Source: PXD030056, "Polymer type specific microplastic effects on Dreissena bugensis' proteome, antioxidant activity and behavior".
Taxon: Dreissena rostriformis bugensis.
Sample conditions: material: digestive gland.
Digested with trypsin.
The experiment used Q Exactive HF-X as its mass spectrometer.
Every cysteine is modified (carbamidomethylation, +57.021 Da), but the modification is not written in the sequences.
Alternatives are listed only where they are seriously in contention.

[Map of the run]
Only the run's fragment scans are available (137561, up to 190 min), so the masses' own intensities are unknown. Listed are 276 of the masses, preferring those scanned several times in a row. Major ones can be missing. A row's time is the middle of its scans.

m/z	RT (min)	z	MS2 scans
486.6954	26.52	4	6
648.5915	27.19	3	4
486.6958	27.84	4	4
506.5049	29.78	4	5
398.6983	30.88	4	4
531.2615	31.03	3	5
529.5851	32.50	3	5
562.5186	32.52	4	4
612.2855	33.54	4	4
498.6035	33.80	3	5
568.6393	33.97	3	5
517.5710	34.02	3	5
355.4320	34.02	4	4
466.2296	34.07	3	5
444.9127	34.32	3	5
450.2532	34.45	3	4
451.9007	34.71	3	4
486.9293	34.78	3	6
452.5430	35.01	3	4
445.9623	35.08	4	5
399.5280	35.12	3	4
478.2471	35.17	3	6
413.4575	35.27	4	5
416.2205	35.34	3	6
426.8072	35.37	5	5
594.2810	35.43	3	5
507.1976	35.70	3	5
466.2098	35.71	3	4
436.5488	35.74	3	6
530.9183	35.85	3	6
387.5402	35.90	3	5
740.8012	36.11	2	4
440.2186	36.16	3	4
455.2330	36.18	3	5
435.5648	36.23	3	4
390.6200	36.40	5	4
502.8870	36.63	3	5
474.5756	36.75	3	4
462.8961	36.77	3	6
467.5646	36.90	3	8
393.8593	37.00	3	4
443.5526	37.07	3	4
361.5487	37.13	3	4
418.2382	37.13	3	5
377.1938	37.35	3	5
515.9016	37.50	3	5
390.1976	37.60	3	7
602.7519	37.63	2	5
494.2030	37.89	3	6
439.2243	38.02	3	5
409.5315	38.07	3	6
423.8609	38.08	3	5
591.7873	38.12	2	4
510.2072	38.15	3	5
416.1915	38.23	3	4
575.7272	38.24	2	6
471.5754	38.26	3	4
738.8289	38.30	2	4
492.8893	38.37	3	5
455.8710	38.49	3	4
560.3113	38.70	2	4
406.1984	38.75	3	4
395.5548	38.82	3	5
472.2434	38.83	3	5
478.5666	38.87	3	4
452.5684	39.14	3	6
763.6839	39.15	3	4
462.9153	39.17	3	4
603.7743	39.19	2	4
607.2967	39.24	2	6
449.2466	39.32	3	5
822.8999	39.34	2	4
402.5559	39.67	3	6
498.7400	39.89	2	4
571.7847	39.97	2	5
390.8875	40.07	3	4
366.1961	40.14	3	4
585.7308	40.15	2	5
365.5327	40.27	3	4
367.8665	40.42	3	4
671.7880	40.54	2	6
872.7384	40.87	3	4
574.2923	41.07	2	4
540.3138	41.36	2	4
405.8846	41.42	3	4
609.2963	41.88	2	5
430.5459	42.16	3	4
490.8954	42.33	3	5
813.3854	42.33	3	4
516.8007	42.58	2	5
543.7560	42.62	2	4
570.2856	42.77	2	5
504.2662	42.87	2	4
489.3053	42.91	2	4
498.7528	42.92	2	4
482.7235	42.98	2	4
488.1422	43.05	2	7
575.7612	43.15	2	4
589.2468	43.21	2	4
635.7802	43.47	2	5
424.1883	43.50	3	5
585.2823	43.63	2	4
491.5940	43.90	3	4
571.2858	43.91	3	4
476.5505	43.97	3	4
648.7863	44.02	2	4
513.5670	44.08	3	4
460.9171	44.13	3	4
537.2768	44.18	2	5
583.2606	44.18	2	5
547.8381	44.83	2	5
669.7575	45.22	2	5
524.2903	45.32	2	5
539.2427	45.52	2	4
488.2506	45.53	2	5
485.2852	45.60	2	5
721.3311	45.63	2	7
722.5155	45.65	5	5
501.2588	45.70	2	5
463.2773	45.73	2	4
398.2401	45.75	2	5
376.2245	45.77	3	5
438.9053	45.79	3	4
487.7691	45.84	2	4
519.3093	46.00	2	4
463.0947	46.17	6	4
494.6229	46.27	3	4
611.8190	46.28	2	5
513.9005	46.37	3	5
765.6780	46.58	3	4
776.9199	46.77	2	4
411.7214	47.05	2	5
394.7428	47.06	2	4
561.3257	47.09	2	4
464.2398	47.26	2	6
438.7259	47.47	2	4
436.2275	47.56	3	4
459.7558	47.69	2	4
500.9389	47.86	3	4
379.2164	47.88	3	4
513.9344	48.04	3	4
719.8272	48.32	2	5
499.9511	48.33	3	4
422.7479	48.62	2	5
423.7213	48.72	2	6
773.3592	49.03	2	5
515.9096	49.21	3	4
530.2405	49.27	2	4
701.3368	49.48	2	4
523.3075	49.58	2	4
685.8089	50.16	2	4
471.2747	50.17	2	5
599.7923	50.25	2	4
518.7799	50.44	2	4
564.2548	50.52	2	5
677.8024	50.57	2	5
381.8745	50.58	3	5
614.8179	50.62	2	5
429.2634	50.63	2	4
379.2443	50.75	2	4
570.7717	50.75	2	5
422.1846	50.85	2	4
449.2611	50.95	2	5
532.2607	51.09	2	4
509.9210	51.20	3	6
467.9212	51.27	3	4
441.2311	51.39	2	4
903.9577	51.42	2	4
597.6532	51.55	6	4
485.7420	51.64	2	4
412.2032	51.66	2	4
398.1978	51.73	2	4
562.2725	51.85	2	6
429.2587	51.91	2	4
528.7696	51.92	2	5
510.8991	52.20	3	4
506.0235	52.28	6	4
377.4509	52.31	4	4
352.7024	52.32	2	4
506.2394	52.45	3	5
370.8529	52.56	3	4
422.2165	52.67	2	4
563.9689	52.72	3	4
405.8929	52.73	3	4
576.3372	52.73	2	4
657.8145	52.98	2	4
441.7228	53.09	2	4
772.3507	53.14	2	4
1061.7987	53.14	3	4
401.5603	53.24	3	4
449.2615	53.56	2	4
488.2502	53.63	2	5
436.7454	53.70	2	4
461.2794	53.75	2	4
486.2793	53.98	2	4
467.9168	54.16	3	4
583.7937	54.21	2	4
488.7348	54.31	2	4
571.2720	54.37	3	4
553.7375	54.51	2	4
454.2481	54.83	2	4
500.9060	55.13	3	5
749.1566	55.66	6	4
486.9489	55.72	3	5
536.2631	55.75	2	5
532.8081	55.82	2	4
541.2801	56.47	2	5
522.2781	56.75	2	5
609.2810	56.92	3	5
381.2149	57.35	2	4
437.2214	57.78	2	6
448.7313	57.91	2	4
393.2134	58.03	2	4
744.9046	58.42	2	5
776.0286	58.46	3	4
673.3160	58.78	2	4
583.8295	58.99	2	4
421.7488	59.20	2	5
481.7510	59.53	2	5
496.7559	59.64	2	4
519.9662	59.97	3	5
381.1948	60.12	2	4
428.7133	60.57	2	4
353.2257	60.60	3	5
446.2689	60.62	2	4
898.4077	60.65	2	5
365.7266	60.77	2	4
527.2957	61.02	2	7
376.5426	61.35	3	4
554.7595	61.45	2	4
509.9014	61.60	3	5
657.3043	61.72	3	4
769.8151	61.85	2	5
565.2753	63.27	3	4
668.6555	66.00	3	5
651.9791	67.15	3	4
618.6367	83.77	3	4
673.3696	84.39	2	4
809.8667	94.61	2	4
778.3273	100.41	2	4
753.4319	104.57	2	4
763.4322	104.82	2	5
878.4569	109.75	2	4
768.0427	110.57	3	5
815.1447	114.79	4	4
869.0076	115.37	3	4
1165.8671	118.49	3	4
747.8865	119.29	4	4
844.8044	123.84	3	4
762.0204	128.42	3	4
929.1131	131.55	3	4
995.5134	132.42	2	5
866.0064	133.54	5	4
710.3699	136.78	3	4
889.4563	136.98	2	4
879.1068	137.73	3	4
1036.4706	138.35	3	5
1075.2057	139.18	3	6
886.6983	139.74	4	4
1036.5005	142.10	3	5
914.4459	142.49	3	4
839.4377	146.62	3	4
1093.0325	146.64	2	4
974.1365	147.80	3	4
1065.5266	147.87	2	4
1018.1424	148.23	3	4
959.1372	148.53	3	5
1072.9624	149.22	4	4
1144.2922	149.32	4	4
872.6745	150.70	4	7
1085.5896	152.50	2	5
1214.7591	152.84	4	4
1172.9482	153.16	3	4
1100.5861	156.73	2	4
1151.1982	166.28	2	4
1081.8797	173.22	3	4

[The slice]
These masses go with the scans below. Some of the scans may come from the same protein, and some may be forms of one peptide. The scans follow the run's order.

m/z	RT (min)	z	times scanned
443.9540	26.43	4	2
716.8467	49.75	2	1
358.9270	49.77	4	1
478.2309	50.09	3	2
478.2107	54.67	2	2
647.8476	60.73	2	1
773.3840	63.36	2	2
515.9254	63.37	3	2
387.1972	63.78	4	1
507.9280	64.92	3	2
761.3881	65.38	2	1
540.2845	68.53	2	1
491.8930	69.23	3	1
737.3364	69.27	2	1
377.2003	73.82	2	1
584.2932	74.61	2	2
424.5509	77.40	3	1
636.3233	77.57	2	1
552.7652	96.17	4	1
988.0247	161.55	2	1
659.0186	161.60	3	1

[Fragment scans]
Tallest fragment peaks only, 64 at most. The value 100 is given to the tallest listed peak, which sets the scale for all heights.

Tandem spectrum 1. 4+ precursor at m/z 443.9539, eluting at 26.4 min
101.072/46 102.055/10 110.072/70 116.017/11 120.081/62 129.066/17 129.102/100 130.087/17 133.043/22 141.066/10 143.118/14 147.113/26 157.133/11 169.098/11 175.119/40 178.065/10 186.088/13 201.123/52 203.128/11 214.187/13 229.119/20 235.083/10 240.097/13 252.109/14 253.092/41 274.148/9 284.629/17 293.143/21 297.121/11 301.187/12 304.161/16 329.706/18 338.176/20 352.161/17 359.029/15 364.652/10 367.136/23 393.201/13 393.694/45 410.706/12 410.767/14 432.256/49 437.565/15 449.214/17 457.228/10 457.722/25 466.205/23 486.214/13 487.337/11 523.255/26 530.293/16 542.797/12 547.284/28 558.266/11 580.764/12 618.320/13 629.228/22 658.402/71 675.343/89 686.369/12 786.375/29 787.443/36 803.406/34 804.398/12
Peak assignments:
ion	m/z
y1	175.119
y2	304.161
y3	432.256
y4	547.284
y4(2+)	274.148
y5	618.320
y6	675.343
y6(2+)	338.176
y7	803.406
y10(2+)	523.255
y11(2+)	580.764
b3	352.161
b4	466.205
b6(2+)	364.652
y7-NH3	786.375
y7-H2O(2+)	393.201
y7-NH3(2+)	393.694
y8-H2O(2+)	457.228
y8-NH3(2+)	457.722
GA internal	129.066
GQ internal	186.088
HN internal	252.109
DH internal	253.092
DHN internal	367.136
imm Q	101.072
imm E	102.055
imm H	110.072
imm F	120.081
Interpretation: VDHNFDGGQQGADKER
ID confidence: firm
From: Phytanoyl-CoA dioxygenase (DPMN_145385, A0A9D4F5X2, Dreissena polymorpha)

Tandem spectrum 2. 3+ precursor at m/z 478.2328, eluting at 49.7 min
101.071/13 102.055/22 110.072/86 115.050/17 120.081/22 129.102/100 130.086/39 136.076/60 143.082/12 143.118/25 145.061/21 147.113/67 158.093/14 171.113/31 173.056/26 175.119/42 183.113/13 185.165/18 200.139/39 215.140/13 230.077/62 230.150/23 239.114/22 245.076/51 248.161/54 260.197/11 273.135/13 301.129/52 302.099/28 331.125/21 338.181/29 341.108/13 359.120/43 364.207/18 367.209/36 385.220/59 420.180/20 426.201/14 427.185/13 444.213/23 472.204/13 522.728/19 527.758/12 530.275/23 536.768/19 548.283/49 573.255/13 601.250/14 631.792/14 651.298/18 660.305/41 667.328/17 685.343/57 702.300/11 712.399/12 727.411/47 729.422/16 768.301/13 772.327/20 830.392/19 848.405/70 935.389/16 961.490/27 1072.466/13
Peak assignments:
ion	m/z
y1	147.113
y2	248.161
y3	385.220
y4	548.283
y5	685.343
y6	848.405
y7	961.490
y10(2+)	631.792
y11(2+)	660.305
b2	171.113
b5	472.204
y1-H2O	129.102
y1-NH3	130.086
y2-H2O	230.150
y3-H2O	367.209
y4-H2O	530.275
y5-H2O	667.328
y6-H2O	830.392
y8-H2O(2+)	536.768
y11-H2O(2+)	651.298
a2	143.118
a3	200.139
a5	444.213
GG internal	115.050
GD-CO internal	145.061
GD internal	173.056
GGD internal	230.077
HT internal	239.114
DE internal	245.076
YH-CO internal	273.135
YH internal	301.129
GDE internal	302.099
GGDE internal	359.120
YHYH internal	601.250
imm E	102.055
imm H	110.072
imm Y	136.076
Interpretation: LGGDELYHYHTK
ID confidence: firm
From: Phytanoyl-CoA dioxygenase (DPMN_145385, A0A9D4F5X2, Dreissena polymorpha)

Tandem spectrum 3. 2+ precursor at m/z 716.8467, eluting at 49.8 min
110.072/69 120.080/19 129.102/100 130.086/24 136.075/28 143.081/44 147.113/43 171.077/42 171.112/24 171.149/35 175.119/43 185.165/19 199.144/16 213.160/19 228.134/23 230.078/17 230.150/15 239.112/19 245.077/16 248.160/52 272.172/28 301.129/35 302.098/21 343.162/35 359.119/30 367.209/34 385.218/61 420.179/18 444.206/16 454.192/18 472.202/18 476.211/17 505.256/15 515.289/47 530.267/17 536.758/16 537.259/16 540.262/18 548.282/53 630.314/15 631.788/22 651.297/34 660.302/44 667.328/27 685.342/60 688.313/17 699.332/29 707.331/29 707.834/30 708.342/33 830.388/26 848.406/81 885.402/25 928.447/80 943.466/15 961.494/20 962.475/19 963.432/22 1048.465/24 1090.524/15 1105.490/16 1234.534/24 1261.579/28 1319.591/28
The same neutral mass as scan 2, at another charge and at about the same time. The peaks in common include that scan's y2, y3, y4, y5, y6, y7, y10(2+) and y11(2+).
Peak assignments:
ion	m/z
y1	147.113
y2	248.160
y3	385.218
y4	548.282
y5	685.342
y6	848.406
y7	961.494
y8	1090.524
y10(2+)	631.788
y11	1319.591
y11(2+)	660.302
b2	171.112
b3	228.134
b4	343.162
b5	472.202
b8	885.402
b9	1048.465
y1-H2O	129.102
y1-NH3	130.086
y2-H2O	230.150
y3-H2O	367.209
y4-H2O	530.267
y5-H2O	667.328
y6-H2O	830.388
y7-H2O	943.466
y8-H2O(2+)	536.758
y8-NH3(2+)	537.259
y11-H2O(2+)	651.297
b5-H2O	454.192
a5	444.206
prec-H2O(2+)	707.834
prec-NH3(2+)	708.342
GGD internal	230.078
HT internal	239.112
DE internal	245.077
YH internal	301.129
GDE internal	302.098
GGDE internal	359.119
imm H	110.072
imm Y	136.075
Interpretation: LGGDELYHYHTK
ID confidence: firm
From: Phytanoyl-CoA dioxygenase (DPMN_145385, A0A9D4F5X2, Dreissena polymorpha)

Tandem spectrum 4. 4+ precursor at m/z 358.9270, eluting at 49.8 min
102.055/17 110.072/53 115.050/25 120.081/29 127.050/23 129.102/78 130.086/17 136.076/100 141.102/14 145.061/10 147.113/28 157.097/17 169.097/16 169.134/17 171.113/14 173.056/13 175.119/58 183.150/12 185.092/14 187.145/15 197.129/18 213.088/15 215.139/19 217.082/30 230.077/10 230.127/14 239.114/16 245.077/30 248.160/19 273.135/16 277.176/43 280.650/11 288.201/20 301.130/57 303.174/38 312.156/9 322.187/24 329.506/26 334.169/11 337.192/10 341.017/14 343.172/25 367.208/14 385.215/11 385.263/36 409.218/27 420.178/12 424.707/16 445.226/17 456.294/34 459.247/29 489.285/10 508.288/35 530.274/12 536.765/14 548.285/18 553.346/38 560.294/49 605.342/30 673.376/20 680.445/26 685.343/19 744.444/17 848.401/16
The same neutral mass as scan 3, at another charge and at about the same time. Shared peaks include scan 3's b2, y1, y2, y3, y4, y5 and y6.
Peak assignments:
ion	m/z
y1	147.113
y2	248.160
y3	385.215
y4	548.285
y5	685.343
y5(2+)	343.172
y6	848.401
y6(2+)	424.707
b2	171.113
y1-H2O	129.102
y1-NH3	130.086
y3-H2O	367.208
y4-H2O	530.274
y5-H2O(2+)	334.169
y8-H2O(2+)	536.765
GGD internal	230.077
imm E	102.055
imm H	110.072
imm Y	136.076
Interpretation: LGGDELYHYHTK
ID confidence: firm
From: Phytanoyl-CoA dioxygenase (DPMN_145385, A0A9D4F5X2, Dreissena polymorpha)

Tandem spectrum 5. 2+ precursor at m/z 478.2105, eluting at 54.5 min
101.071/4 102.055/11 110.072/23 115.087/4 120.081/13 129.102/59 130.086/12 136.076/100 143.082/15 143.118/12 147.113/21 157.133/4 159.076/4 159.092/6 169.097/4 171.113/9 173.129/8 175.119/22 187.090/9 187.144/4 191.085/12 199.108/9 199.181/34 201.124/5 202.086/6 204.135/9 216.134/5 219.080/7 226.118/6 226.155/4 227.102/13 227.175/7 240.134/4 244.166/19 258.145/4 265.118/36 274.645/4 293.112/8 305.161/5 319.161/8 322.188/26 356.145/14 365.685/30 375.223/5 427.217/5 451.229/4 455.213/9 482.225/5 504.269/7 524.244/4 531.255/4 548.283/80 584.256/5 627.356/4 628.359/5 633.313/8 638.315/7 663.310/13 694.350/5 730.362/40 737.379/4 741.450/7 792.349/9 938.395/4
Peak assignments:
ion	m/z
y1	175.119
y2	322.188
y3	451.229
y4	548.283
y4(2+)	274.645
y5	663.310
y6	792.349
b2	293.112
y2-NH3	305.161
y4-NH3	531.255
a2	265.118
imm E	102.055
imm F	120.081
imm Y	136.076
Interpretation: YEDPEFR
ID confidence: firm
From: Phytanoyl-CoA dioxygenase (DPMN_145385, A0A9D4F5X2, Dreissena polymorpha)

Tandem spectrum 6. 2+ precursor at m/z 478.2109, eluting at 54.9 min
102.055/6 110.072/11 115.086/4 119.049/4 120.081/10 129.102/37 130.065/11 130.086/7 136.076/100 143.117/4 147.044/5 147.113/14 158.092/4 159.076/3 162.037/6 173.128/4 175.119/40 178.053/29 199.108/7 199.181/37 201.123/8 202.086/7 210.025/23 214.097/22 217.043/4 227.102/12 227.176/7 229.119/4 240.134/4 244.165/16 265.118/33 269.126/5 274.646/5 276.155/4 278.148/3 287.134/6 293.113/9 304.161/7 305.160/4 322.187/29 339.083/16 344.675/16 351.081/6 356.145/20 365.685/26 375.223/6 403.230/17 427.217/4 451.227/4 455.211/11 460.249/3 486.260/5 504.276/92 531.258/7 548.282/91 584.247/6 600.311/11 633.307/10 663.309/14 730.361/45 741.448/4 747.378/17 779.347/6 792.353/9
Same precursor as scan 5 and at about the same time. Shared peaks include that scan's b2, y1, y2, y3, y4, y4(2+), y5 and y6.
Peak assignments:
ion	m/z
y1	175.119
y2	322.187
y3	451.227
y4	548.282
y4(2+)	274.646
y5	663.309
y6	792.353
b2	293.113
y1-NH3	158.092
y2-NH3	305.160
y4-NH3	531.258
a2	265.118
imm E	102.055
imm F	120.081
imm Y	136.076
Interpretation: YEDPEFR
ID confidence: firm
From: Phytanoyl-CoA dioxygenase (DPMN_145385, A0A9D4F5X2, Dreissena polymorpha)

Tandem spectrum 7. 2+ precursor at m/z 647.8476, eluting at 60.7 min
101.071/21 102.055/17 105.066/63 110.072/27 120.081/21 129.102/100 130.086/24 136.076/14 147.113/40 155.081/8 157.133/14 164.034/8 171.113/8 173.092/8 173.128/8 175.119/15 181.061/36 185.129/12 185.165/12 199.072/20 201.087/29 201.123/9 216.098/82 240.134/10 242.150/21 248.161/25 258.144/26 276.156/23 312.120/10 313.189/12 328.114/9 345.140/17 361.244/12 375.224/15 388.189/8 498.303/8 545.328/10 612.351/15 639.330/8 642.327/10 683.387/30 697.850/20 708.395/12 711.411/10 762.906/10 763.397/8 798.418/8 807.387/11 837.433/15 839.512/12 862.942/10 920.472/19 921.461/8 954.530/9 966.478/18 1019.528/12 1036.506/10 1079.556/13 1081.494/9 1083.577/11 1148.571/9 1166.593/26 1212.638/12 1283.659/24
Peak assignments:
ion	m/z
y1	147.113
y2	276.156
y3	375.224
y5	545.328
y6	708.395
y7	837.433
y8	966.478
y9	1079.556
y10	1166.593
b7	807.387
b8	920.472
b9	1019.528
b10	1148.571
y1-H2O	129.102
y1-NH3	130.086
y2-H2O	258.144
prec-NH3(2+)	639.330
imm E	102.055
imm Y	136.076
Interpretation: KSLEEYGLVEK
ID confidence: firm
From: Phytanoyl-CoA dioxygenase (DPMN_145385, A0A9D4F5X2, Dreissena polymorpha)

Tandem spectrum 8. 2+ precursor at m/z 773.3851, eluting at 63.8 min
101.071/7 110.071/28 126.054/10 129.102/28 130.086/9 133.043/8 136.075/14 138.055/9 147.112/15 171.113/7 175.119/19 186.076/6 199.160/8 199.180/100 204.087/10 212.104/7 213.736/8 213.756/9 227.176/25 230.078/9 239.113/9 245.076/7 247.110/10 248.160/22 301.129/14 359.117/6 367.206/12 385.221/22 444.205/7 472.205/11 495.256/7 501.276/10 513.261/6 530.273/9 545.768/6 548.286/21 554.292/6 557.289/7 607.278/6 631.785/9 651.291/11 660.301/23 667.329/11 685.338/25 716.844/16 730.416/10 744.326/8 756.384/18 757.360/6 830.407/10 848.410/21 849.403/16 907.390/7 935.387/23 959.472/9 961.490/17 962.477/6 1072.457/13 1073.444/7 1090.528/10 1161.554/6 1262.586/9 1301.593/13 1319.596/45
Against scan 4, the neutral mass is about 113.08 Da heavier. Shared peaks include scan 4's y1, y2, y3, y4, y5 and y6.
Peak assignments:
ion	m/z
y1	147.112
y2	248.160
y3	385.221
y4	548.286
y5	685.338
y6	848.410
y7	961.490
y8	1090.528
y8(2+)	545.768
y10	1262.586
y10(2+)	631.785
y11	1319.596
y11(2+)	660.301
y12(2+)	716.844
b2	227.176
b10	1161.554
y1-H2O	129.102
y1-NH3	130.086
y3-H2O	367.206
y4-H2O	530.273
y5-H2O	667.329
y11-H2O	1301.593
y11-H2O(2+)	651.291
a2	199.180
LG internal	171.113
GGD internal	230.078
HT internal	239.113
DE internal	245.076
YH internal	301.129
GGDE internal	359.117
imm H	110.071
imm Y	136.075
Interpretation: LLGGDELYHYHTK
ID confidence: firm
From: Phytanoyl-CoA dioxygenase (DPMN_145385, A0A9D4F5X2, Dreissena polymorpha)

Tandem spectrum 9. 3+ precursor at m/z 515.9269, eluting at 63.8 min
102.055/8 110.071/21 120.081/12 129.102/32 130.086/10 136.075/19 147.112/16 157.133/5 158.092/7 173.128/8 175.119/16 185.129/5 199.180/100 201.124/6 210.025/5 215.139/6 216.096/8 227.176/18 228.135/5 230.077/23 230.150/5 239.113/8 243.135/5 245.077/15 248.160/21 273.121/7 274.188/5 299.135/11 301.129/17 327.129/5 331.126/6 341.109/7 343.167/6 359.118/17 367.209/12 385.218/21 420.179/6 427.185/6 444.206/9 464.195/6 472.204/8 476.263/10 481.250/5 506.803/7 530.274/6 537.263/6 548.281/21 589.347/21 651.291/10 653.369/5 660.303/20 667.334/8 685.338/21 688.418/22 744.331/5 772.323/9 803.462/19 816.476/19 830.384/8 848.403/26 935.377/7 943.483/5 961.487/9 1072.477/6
Same neutral mass as scan 8, in a different charge state and at about the same time. Recurring here: scan 8's y1, y2, y3, y4, y5, y6, y7 and y11(2+).
Peak assignments:
ion	m/z
y1	147.112
y2	248.160
y3	385.218
y4	548.281
y5	685.338
y6	848.403
y7	961.487
y7(2+)	481.250
y11(2+)	660.303
b2	227.176
y1-H2O	129.102
y1-NH3	130.086
y2-H2O	230.150
y3-H2O	367.209
y4-H2O	530.274
y5-H2O	667.334
y7-H2O	943.483
y11-H2O(2+)	651.291
a2	199.180
EL-CO internal	215.139
LGG internal	228.135
GGD internal	230.077
HT internal	239.113
EL internal	243.135
DE internal	245.077
YH internal	301.129
GGDE internal	359.118
YHY internal	464.195
imm E	102.055
imm H	110.071
imm Y	136.075
Interpretation: LLGGDELYHYHTK
ID confidence: firm
From: Phytanoyl-CoA dioxygenase (DPMN_145385, A0A9D4F5X2, Dreissena polymorpha)

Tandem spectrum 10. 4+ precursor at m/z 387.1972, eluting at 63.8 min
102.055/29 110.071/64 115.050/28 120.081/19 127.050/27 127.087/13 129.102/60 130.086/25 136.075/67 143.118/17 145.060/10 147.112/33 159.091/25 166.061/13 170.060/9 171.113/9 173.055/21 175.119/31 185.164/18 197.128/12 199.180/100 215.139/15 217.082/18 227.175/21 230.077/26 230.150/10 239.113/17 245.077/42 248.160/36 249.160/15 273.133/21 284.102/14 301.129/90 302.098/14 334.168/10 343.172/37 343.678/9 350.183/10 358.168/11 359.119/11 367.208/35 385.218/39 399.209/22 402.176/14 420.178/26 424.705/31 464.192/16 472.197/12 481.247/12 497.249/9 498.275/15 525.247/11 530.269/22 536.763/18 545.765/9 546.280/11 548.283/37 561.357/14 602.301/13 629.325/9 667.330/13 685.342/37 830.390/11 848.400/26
Same neutral mass as scan 9, in a different charge state and at about the same time. Recurring here: that scan's b2, y1, y2, y3, y4, y5, y6 and y7(2+).
Peak assignments:
ion	m/z
y1	147.112
y2	248.160
y3	385.218
y4	548.283
y5	685.342
y5(2+)	343.172
y6	848.400
y6(2+)	424.705
y7(2+)	481.247
y8(2+)	545.765
b2	227.175
y1-H2O	129.102
y1-NH3	130.086
y2-H2O	230.150
y3-H2O	367.208
y4-H2O	530.269
y5-H2O	667.330
y5-H2O(2+)	334.168
y6-H2O	830.390
y8-H2O(2+)	536.763
a2	199.180
GG internal	115.050
LG-CO internal	143.118
GD-CO internal	145.060
LG internal	171.113
GD internal	173.055
DE-CO internal	217.082
GGD internal	230.077
HT internal	239.113
DE internal	245.077
YH-CO internal	273.133
YH internal	301.129
GDE internal	302.098
GGDE internal	359.119
YHT internal	402.176
YHY internal	464.192
imm E	102.055
imm H	110.071
imm Y	136.075
Interpretation: LLGGDELYHYHTK
ID confidence: firm
From: Phytanoyl-CoA dioxygenase (DPMN_145385, A0A9D4F5X2, Dreissena polymorpha)

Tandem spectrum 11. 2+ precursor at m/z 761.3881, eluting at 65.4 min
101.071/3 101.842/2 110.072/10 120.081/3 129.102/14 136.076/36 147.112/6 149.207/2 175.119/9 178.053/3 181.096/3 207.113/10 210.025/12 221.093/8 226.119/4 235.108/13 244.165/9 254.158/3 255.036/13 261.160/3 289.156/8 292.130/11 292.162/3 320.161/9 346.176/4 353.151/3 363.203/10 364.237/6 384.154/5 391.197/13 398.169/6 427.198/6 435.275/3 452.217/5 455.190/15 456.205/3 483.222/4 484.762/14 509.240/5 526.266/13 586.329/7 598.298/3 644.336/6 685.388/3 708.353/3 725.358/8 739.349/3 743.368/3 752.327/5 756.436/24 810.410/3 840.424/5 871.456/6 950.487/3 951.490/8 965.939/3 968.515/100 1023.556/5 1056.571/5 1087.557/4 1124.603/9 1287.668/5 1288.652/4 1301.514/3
Peak assignments:
ion	m/z
y1	147.112
y2	244.165
y5	586.329
y7	756.436
y8	871.456
y9	968.515
y9(2+)	484.762
y11	1124.603
y12	1287.668
y12(2+)	644.336
b2	235.108
b3	398.169
b4	455.190
y1-H2O	129.102
y9-NH3	951.490
a2	207.113
a4	427.198
YG internal	221.093
AYG internal	292.130
YGV internal	320.161
AYGV internal	391.197
imm Y	136.076
Interpretation: YAYGVPDAVGREPK
ID confidence: firm
From: Phytanoyl-CoA dioxygenase (DPMN_145385, A0A9D4F5X2, Dreissena polymorpha)

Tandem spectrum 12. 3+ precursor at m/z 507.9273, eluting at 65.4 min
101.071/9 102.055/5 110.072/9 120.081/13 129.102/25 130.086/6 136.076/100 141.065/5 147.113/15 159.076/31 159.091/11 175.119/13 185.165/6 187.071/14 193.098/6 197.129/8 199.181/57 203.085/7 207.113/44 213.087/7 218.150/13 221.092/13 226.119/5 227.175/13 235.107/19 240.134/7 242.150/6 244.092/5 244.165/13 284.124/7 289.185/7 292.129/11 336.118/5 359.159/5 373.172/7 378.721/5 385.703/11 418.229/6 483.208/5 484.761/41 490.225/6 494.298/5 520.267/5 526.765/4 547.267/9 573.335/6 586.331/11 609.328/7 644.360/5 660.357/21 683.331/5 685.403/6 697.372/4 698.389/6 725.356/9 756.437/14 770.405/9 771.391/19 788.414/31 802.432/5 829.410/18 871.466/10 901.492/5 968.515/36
The same neutral mass as scan 11, at another charge and at about the same time. The peaks in common include that scan's b2, y1, y2, y5, y7, y8, y9 and y9(2+).
Peak assignments:
ion	m/z
y1	147.113
y2	244.165
y5	586.331
y6	685.403
y7	756.437
y7(2+)	378.721
y8	871.466
y9	968.515
y9(2+)	484.761
b2	235.107
y1-H2O	129.102
y1-NH3	130.086
a2	207.113
PDA internal	284.124
AYG internal	292.129
imm E	102.055
imm Y	136.076
Interpretation: YAYGVPDAVGREPK
ID confidence: firm
From: Phytanoyl-CoA dioxygenase (DPMN_145385, A0A9D4F5X2, Dreissena polymorpha)

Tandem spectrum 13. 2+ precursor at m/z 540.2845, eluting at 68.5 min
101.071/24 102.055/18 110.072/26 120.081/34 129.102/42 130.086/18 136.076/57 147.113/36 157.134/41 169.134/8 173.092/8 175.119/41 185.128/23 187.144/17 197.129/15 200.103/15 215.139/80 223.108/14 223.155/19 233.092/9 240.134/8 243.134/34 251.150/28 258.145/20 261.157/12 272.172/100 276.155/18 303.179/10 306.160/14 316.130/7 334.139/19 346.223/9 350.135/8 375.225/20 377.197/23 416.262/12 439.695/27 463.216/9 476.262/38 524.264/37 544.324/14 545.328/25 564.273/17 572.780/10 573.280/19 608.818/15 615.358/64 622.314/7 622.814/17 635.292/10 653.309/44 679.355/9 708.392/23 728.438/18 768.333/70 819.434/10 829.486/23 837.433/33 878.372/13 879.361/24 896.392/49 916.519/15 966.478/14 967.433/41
Against scan 7, this peptide measures about 215.13 Da lighter. Shared peaks include scan 7's y1, y2, y3, y5, y6, y7 and y8.
Peak assignments:
ion	m/z
y1	147.113
y2	276.155
y3	375.225
y5	545.328
y6	708.392
y7	837.433
y8	966.478
b2	243.134
y1-H2O	129.102
y1-NH3	130.086
y2-H2O	258.145
a2	215.139
EYG internal	350.135
EYGL internal	463.216
imm E	102.055
imm Y	136.076
Interpretation: LEEYGLVEK
ID confidence: firm
From: Phytanoyl-CoA dioxygenase (DPMN_145385, A0A9D4F5X2, Dreissena polymorpha)

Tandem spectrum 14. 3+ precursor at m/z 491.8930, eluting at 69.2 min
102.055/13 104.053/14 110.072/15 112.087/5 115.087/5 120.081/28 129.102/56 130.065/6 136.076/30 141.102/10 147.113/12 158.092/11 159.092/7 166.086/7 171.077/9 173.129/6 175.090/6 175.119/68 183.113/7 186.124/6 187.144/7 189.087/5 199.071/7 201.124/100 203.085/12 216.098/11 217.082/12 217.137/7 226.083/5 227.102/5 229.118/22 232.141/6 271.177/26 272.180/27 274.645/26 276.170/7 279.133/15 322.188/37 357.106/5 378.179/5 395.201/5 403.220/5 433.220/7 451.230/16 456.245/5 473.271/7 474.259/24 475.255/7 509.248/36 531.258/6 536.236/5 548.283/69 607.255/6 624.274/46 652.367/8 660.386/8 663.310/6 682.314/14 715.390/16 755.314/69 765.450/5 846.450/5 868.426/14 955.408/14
Relative to scan 6, this peptide measures about 518.25 Da heavier. The peaks in common include that scan's y1, y2, y3, y4, y4(2+) and y5.
Peak assignments:
ion	m/z
y1	175.119
y2	322.188
y3	451.230
y4	548.283
y4(2+)	274.645
y5	663.310
y7	955.408
b5	682.314
y1-NH3	158.092
y3-H2O	433.220
y4-NH3	531.258
b2-H2O	226.083
a2	216.098
KYED internal	536.236
imm E	102.055
imm R-NH3	112.087
imm F	120.081
imm Y	136.076
Interpretation: NEFKYEDPEFR
ID confidence: firm
From: Phytanoyl-CoA dioxygenase (DPMN_145385, A0A9D4F5X2, Dreissena polymorpha)

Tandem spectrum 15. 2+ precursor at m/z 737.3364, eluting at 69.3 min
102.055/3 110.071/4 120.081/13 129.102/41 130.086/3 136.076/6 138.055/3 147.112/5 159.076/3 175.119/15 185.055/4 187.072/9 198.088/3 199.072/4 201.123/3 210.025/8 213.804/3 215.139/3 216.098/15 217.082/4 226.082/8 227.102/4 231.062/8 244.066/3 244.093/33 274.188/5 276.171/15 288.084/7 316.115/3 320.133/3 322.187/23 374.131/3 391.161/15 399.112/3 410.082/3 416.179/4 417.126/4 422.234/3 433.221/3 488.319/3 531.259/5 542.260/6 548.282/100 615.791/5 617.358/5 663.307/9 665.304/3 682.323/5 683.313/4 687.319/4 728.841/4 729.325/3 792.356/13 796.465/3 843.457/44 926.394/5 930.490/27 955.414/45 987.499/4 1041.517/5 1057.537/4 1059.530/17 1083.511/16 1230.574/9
The same neutral mass as scan 14, in a different charge state and at about the same time. Shared peaks include scan 14's b5, y1, y2, y4, y5 and y7.
Peak assignments:
ion	m/z
y1	175.119
y2	322.187
y4	548.282
y5	663.307
y6	792.356
y7	955.414
y8	1083.511
y8(2+)	542.260
y9	1230.574
y9(2+)	615.791
b2	244.093
b3	391.161
b5	682.323
b7	926.394
y3-H2O	433.221
y4-NH3	531.259
b2-H2O	226.082
b3-NH3	374.131
a2	216.098
PE internal	227.102
FK internal	276.171
imm E	102.055
imm F	120.081
imm Y	136.076
Interpretation: NEFKYEDPEFR
ID confidence: firm
From: Phytanoyl-CoA dioxygenase (DPMN_145385, A0A9D4F5X2, Dreissena polymorpha)

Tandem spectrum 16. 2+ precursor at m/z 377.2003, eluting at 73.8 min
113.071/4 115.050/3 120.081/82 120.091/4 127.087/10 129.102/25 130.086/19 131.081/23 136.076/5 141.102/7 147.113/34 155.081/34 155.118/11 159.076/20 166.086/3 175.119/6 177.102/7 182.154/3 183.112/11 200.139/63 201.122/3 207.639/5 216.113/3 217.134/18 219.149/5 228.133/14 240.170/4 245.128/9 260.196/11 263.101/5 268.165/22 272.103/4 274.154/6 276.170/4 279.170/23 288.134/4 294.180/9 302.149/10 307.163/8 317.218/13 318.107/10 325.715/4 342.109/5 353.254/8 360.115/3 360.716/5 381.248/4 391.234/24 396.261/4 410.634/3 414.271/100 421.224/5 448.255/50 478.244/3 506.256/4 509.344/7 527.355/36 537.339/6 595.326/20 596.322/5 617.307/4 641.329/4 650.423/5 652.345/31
Peak assignments:
ion	m/z
y1	147.113
y2	294.180
y3	391.234
y4	448.255
y5	595.326
y6	652.345
b2	159.076
y1-H2O	129.102
y1-NH3	130.086
y2-H2O	276.170
b3-H2O	288.134
a2	131.081
FGP internal	302.149
imm F	120.081
Interpretation: TGFGPFK
ID confidence: firm
From: Phytanoyl-CoA dioxygenase (DPMN_145385, A0A9D4F5X2, Dreissena polymorpha)

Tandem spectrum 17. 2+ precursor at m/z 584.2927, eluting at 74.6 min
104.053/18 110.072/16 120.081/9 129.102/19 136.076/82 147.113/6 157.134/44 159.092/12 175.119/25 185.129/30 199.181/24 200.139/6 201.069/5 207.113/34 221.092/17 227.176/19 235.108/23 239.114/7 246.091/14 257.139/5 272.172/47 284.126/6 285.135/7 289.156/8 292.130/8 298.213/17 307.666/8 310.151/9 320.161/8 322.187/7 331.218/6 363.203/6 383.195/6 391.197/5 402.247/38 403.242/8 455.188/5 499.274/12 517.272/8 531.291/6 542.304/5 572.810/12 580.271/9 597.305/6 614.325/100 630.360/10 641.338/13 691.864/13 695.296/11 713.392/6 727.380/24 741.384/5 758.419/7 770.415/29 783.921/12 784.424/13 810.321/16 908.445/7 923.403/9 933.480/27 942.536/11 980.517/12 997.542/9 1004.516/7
Compared with scan 12, this peptide measures about 354.19 Da lighter. The peaks in common include scan 12's b2. Moved by the same mass, divided by the ion's charge: that scan's y7 to 402.247 (y4 here), y8 to 517.272 (y5 here), y9 to 614.325 (y6 here), y9(2+) to 307.666 (y6(2+) here).
Peak assignments:
ion	m/z
y1	175.119
y4	402.247
y5	517.272
y6	614.325
y6(2+)	307.666
y7	713.392
y8	770.415
y9	933.480
y10	1004.516
b2	235.108
b4	455.188
a2	207.113
PDA internal	284.126
AYG internal	292.130
YGV internal	320.161
VPDA internal	383.195
AYGV internal	391.197
imm Y	136.076
Interpretation: YAYGVPDAVGR
ID confidence: firm
From: Phytanoyl-CoA dioxygenase (DPMN_145385, A0A9D4F5X2, Dreissena polymorpha)

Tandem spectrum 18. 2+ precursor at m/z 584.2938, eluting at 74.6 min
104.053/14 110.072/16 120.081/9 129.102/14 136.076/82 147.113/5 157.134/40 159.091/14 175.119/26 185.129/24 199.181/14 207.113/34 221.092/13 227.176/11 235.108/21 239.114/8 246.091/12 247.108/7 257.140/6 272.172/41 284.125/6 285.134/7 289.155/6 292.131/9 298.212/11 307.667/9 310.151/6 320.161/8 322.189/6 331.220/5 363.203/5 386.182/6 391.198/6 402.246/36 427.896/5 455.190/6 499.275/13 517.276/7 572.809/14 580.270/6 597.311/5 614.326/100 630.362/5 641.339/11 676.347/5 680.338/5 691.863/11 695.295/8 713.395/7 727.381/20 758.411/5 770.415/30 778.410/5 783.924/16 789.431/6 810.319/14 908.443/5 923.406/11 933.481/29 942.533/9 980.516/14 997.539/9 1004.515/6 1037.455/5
The same precursor as scan 17 and at about the same time. Shared peaks include scan 17's y4, y5, y6, y6(2+), y7, y8, y9 and y10.
Peak assignments:
ion	m/z
y1	175.119
y4	402.246
y5	517.276
y6	614.326
y6(2+)	307.667
y7	713.395
y8	770.415
y9	933.481
y10	1004.515
b2	235.108
b4	455.190
a2	207.113
YG internal	221.092
PDA internal	284.125
AYG internal	292.131
YGV internal	320.161
AYGV internal	391.198
imm Y	136.076
Interpretation: YAYGVPDAVGR
ID confidence: firm
From: Phytanoyl-CoA dioxygenase (DPMN_145385, A0A9D4F5X2, Dreissena polymorpha)

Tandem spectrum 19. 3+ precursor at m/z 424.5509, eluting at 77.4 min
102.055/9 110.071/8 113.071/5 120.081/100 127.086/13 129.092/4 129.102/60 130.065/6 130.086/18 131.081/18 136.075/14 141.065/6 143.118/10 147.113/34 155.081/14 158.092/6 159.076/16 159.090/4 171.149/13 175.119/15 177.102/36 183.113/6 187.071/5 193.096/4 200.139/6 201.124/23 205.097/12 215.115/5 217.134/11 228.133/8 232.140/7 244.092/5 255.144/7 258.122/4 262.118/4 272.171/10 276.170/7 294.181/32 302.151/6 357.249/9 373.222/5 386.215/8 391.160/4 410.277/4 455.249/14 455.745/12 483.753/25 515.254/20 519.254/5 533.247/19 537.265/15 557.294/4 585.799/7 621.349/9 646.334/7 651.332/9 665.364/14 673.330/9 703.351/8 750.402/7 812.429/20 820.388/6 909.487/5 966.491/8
Compared with scan 16, this peptide measures about 518.24 Da heavier. Shared peaks include that scan's b2, y1 and y2. Shifted by that mass: scan 16's y3 to 909.487 (y7 here), y4 to 966.491 (y8 here).
Peak assignments:
ion	m/z
y1	147.113
y2	294.181
y4	537.265
y5	665.364
y6	812.429
y7	909.487
y7(2+)	455.249
y8	966.491
y8(2+)	483.753
y9(2+)	557.294
y10(2+)	585.799
b2	159.076
y1-H2O	129.102
y1-NH3	130.086
y2-H2O	276.170
y4-H2O	519.254
b2-H2O	141.065
a2	131.081
GP-CO internal	127.086
GP internal	155.081
GF-CO internal	177.102
GF internal	205.097
NE internal	244.092
GFG internal	262.118
FGP internal	302.151
PFK internal	373.222
NEF internal	391.160
imm E	102.055
imm F	120.081
Interpretation: TGFGPFKNEFK
ID confidence: firm
From: Phytanoyl-CoA dioxygenase (DPMN_145385, A0A9D4F5X2, Dreissena polymorpha)

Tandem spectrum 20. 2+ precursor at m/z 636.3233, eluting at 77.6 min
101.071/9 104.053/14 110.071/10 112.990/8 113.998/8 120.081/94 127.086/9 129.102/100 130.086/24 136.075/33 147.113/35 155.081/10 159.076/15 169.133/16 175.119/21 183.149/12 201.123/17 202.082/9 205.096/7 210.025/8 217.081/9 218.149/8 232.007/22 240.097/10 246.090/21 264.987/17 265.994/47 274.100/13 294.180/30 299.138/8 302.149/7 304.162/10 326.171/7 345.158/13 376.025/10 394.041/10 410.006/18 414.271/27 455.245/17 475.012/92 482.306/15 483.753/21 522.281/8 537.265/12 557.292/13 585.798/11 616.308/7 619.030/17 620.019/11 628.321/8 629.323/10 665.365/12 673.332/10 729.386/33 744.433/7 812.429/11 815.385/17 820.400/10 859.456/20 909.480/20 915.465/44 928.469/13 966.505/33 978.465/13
The same neutral mass as scan 19, in a different charge state and at about the same time. The peaks in common include scan 19's y5, y6, y7, y7(2+), y8, y8(2+), y9(2+) and y10(2+).
Peak assignments:
ion	m/z
y1	147.113
y2	294.180
y4	537.265
y5	665.365
y6	812.429
y7	909.480
y7(2+)	455.245
y8	966.505
y8(2+)	483.753
y9(2+)	557.292
y10(2+)	585.798
b2	159.076
b9	978.465
y1-H2O	129.102
y1-NH3	130.086
b4-H2O	345.158
FGP internal	302.149
PFKNE internal	616.308
imm F	120.081
Interpretation: TGFGPFKNEFK
ID confidence: firm
From: Phytanoyl-CoA dioxygenase (DPMN_145385, A0A9D4F5X2, Dreissena polymorpha)

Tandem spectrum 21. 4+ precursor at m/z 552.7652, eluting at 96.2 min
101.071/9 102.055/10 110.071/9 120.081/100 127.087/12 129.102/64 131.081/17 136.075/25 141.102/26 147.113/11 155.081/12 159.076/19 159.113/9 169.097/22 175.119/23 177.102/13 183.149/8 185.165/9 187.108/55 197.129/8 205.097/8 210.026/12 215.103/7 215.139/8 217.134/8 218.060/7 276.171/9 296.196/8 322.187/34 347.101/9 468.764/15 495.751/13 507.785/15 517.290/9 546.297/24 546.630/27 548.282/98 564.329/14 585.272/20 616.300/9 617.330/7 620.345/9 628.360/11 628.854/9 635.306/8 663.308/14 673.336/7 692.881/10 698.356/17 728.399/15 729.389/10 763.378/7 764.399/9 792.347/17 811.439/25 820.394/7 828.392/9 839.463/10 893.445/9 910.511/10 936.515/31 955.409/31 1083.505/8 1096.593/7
Against scan 15, the neutral mass is about 734.37 Da heavier. Shared peaks include scan 15's y1, y2, y4, y5, y6, y7 and y8.
Peak assignments:
ion	m/z
y1	175.119
y2	322.187
y4	548.282
y5	663.308
y6	792.347
y7	955.409
y8	1083.505
b2	159.076
a2	131.081
PFKNEF internal	763.378
imm E	102.055
imm F	120.081
imm Y	136.075
Interpretation: TGFGPFKNEFKYEDPEFR
ID confidence: good
From: Phytanoyl-CoA dioxygenase (DPMN_145385, A0A9D4F5X2, Dreissena polymorpha)
Looks chimeric with: DVGCEWVILGHSER, charge 3, m/z 552.93; its peaks: b2 215.103, y5 585.272, y6 698.356, y7 811.439, y8 910.511, y9 1096.593

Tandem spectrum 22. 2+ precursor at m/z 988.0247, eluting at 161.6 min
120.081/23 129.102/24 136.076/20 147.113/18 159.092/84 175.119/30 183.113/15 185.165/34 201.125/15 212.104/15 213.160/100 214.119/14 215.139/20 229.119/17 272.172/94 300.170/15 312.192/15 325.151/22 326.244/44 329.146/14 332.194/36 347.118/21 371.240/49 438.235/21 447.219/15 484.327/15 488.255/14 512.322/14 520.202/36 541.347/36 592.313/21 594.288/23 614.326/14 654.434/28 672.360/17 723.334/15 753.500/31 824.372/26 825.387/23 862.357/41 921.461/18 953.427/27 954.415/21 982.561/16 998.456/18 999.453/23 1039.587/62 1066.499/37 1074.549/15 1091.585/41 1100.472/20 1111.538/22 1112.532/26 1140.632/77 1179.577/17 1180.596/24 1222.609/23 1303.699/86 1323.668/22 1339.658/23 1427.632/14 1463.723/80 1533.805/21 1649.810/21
Peak assignments:
ion	m/z
y1	175.119
y2	272.172
y3	371.240
y4	484.327
y5	541.347
y6	654.434
y7	753.500
y9	982.561
y10	1039.587
y11	1140.632
y12	1303.699
y13	1463.723
y14	1649.810
b2	213.160
b3	326.244
b4	512.322
b5	672.360
a2	185.165
LW internal	300.170
NDV internal	329.146
WC internal	347.118
imm Y	136.076
imm W	159.092
Interpretation: VLLWCYTGNDVLGLVPR
ID confidence: firm
From: Phytanoyl-CoA dioxygenase (DPMN_145385, A0A9D4F5X2, Dreissena polymorpha)

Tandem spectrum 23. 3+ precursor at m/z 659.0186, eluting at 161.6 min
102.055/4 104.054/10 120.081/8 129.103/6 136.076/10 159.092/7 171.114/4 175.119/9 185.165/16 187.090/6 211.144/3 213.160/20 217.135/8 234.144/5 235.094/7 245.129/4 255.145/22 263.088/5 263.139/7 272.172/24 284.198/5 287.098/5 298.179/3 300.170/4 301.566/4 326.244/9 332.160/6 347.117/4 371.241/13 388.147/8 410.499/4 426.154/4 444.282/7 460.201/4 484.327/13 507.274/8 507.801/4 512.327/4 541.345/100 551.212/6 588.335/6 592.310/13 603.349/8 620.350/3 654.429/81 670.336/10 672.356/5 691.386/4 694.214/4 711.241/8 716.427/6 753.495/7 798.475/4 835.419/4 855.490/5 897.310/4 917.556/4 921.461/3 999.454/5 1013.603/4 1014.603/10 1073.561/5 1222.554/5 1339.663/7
Same neutral mass as scan 22, at another charge and at about the same time. Shared peaks include that scan's b5, y1, y2, y3, y4, y5, y6 and y7.
Peak assignments:
ion	m/z
y1	175.119
y2	272.172
y3	371.241
y4	484.327
y5	541.345
y6	654.429
y7	753.495
b2	213.160
b3	326.244
b4	512.327
b5	672.356
b6	835.419
b10	1222.554
y2-NH3	255.145
a2	185.165
LG internal	171.114
LGL internal	284.198
GND internal	287.098
LW internal	300.170
WC internal	347.117
TGND internal	388.147
LWC internal	460.201
imm Y	136.076
imm W	159.092
Interpretation: VLLWCYTGNDVLGLVPR
ID confidence: firm
From: Phytanoyl-CoA dioxygenase (DPMN_145385, A0A9D4F5X2, Dreissena polymorpha)

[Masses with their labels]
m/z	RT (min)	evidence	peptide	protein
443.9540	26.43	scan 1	VDHNFDGGQQGADKER	Phytanoyl-CoA dioxygenase (A0A9D4F5X2)
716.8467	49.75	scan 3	LGGDELYHYHTK	Phytanoyl-CoA dioxygenase (A0A9D4F5X2)
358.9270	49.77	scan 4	LGGDELYHYHTK	Phytanoyl-CoA dioxygenase (A0A9D4F5X2)
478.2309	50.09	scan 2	LGGDELYHYHTK	Phytanoyl-CoA dioxygenase (A0A9D4F5X2)
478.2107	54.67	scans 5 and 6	YEDPEFR	Phytanoyl-CoA dioxygenase (A0A9D4F5X2)
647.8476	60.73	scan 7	KSLEEYGLVEK	Phytanoyl-CoA dioxygenase (A0A9D4F5X2)
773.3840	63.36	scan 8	LLGGDELYHYHTK	Phytanoyl-CoA dioxygenase (A0A9D4F5X2)
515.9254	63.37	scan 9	LLGGDELYHYHTK	Phytanoyl-CoA dioxygenase (A0A9D4F5X2)
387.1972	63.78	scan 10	LLGGDELYHYHTK	Phytanoyl-CoA dioxygenase (A0A9D4F5X2)
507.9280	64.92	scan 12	YAYGVPDAVGREPK	Phytanoyl-CoA dioxygenase (A0A9D4F5X2)
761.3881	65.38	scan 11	YAYGVPDAVGREPK	Phytanoyl-CoA dioxygenase (A0A9D4F5X2)
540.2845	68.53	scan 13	LEEYGLVEK	Phytanoyl-CoA dioxygenase (A0A9D4F5X2)
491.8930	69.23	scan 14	NEFKYEDPEFR	Phytanoyl-CoA dioxygenase (A0A9D4F5X2)
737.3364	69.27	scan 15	NEFKYEDPEFR	Phytanoyl-CoA dioxygenase (A0A9D4F5X2)
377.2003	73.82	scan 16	TGFGPFK	Phytanoyl-CoA dioxygenase (A0A9D4F5X2)
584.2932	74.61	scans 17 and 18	YAYGVPDAVGR	Phytanoyl-CoA dioxygenase (A0A9D4F5X2)
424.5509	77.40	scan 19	TGFGPFKNEFK	Phytanoyl-CoA dioxygenase (A0A9D4F5X2)
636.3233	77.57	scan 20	TGFGPFKNEFK	Phytanoyl-CoA dioxygenase (A0A9D4F5X2)
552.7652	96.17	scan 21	TGFGPFKNEFKYEDPEFR	Phytanoyl-CoA dioxygenase (A0A9D4F5X2)
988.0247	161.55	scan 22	VLLWCYTGNDVLGLVPR	Phytanoyl-CoA dioxygenase (A0A9D4F5X2)
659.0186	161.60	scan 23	VLLWCYTGNDVLGLVPR	Phytanoyl-CoA dioxygenase (A0A9D4F5X2)

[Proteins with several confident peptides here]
- Scans 1, 2, 3, 4, 5, 6, 7, 8, 9, 10, 11, 12, 13, 14, 15, 16, 17, 18, 19, 20, 21, 22 and 23: 13 peptides of Phytanoyl-CoA dioxygenase (DPMN_145385, A0A9D4F5X2, Dreissena polymorpha). These scans cover residues 4-21, 52-93, 104-116 and 176-191 of its 297 residues.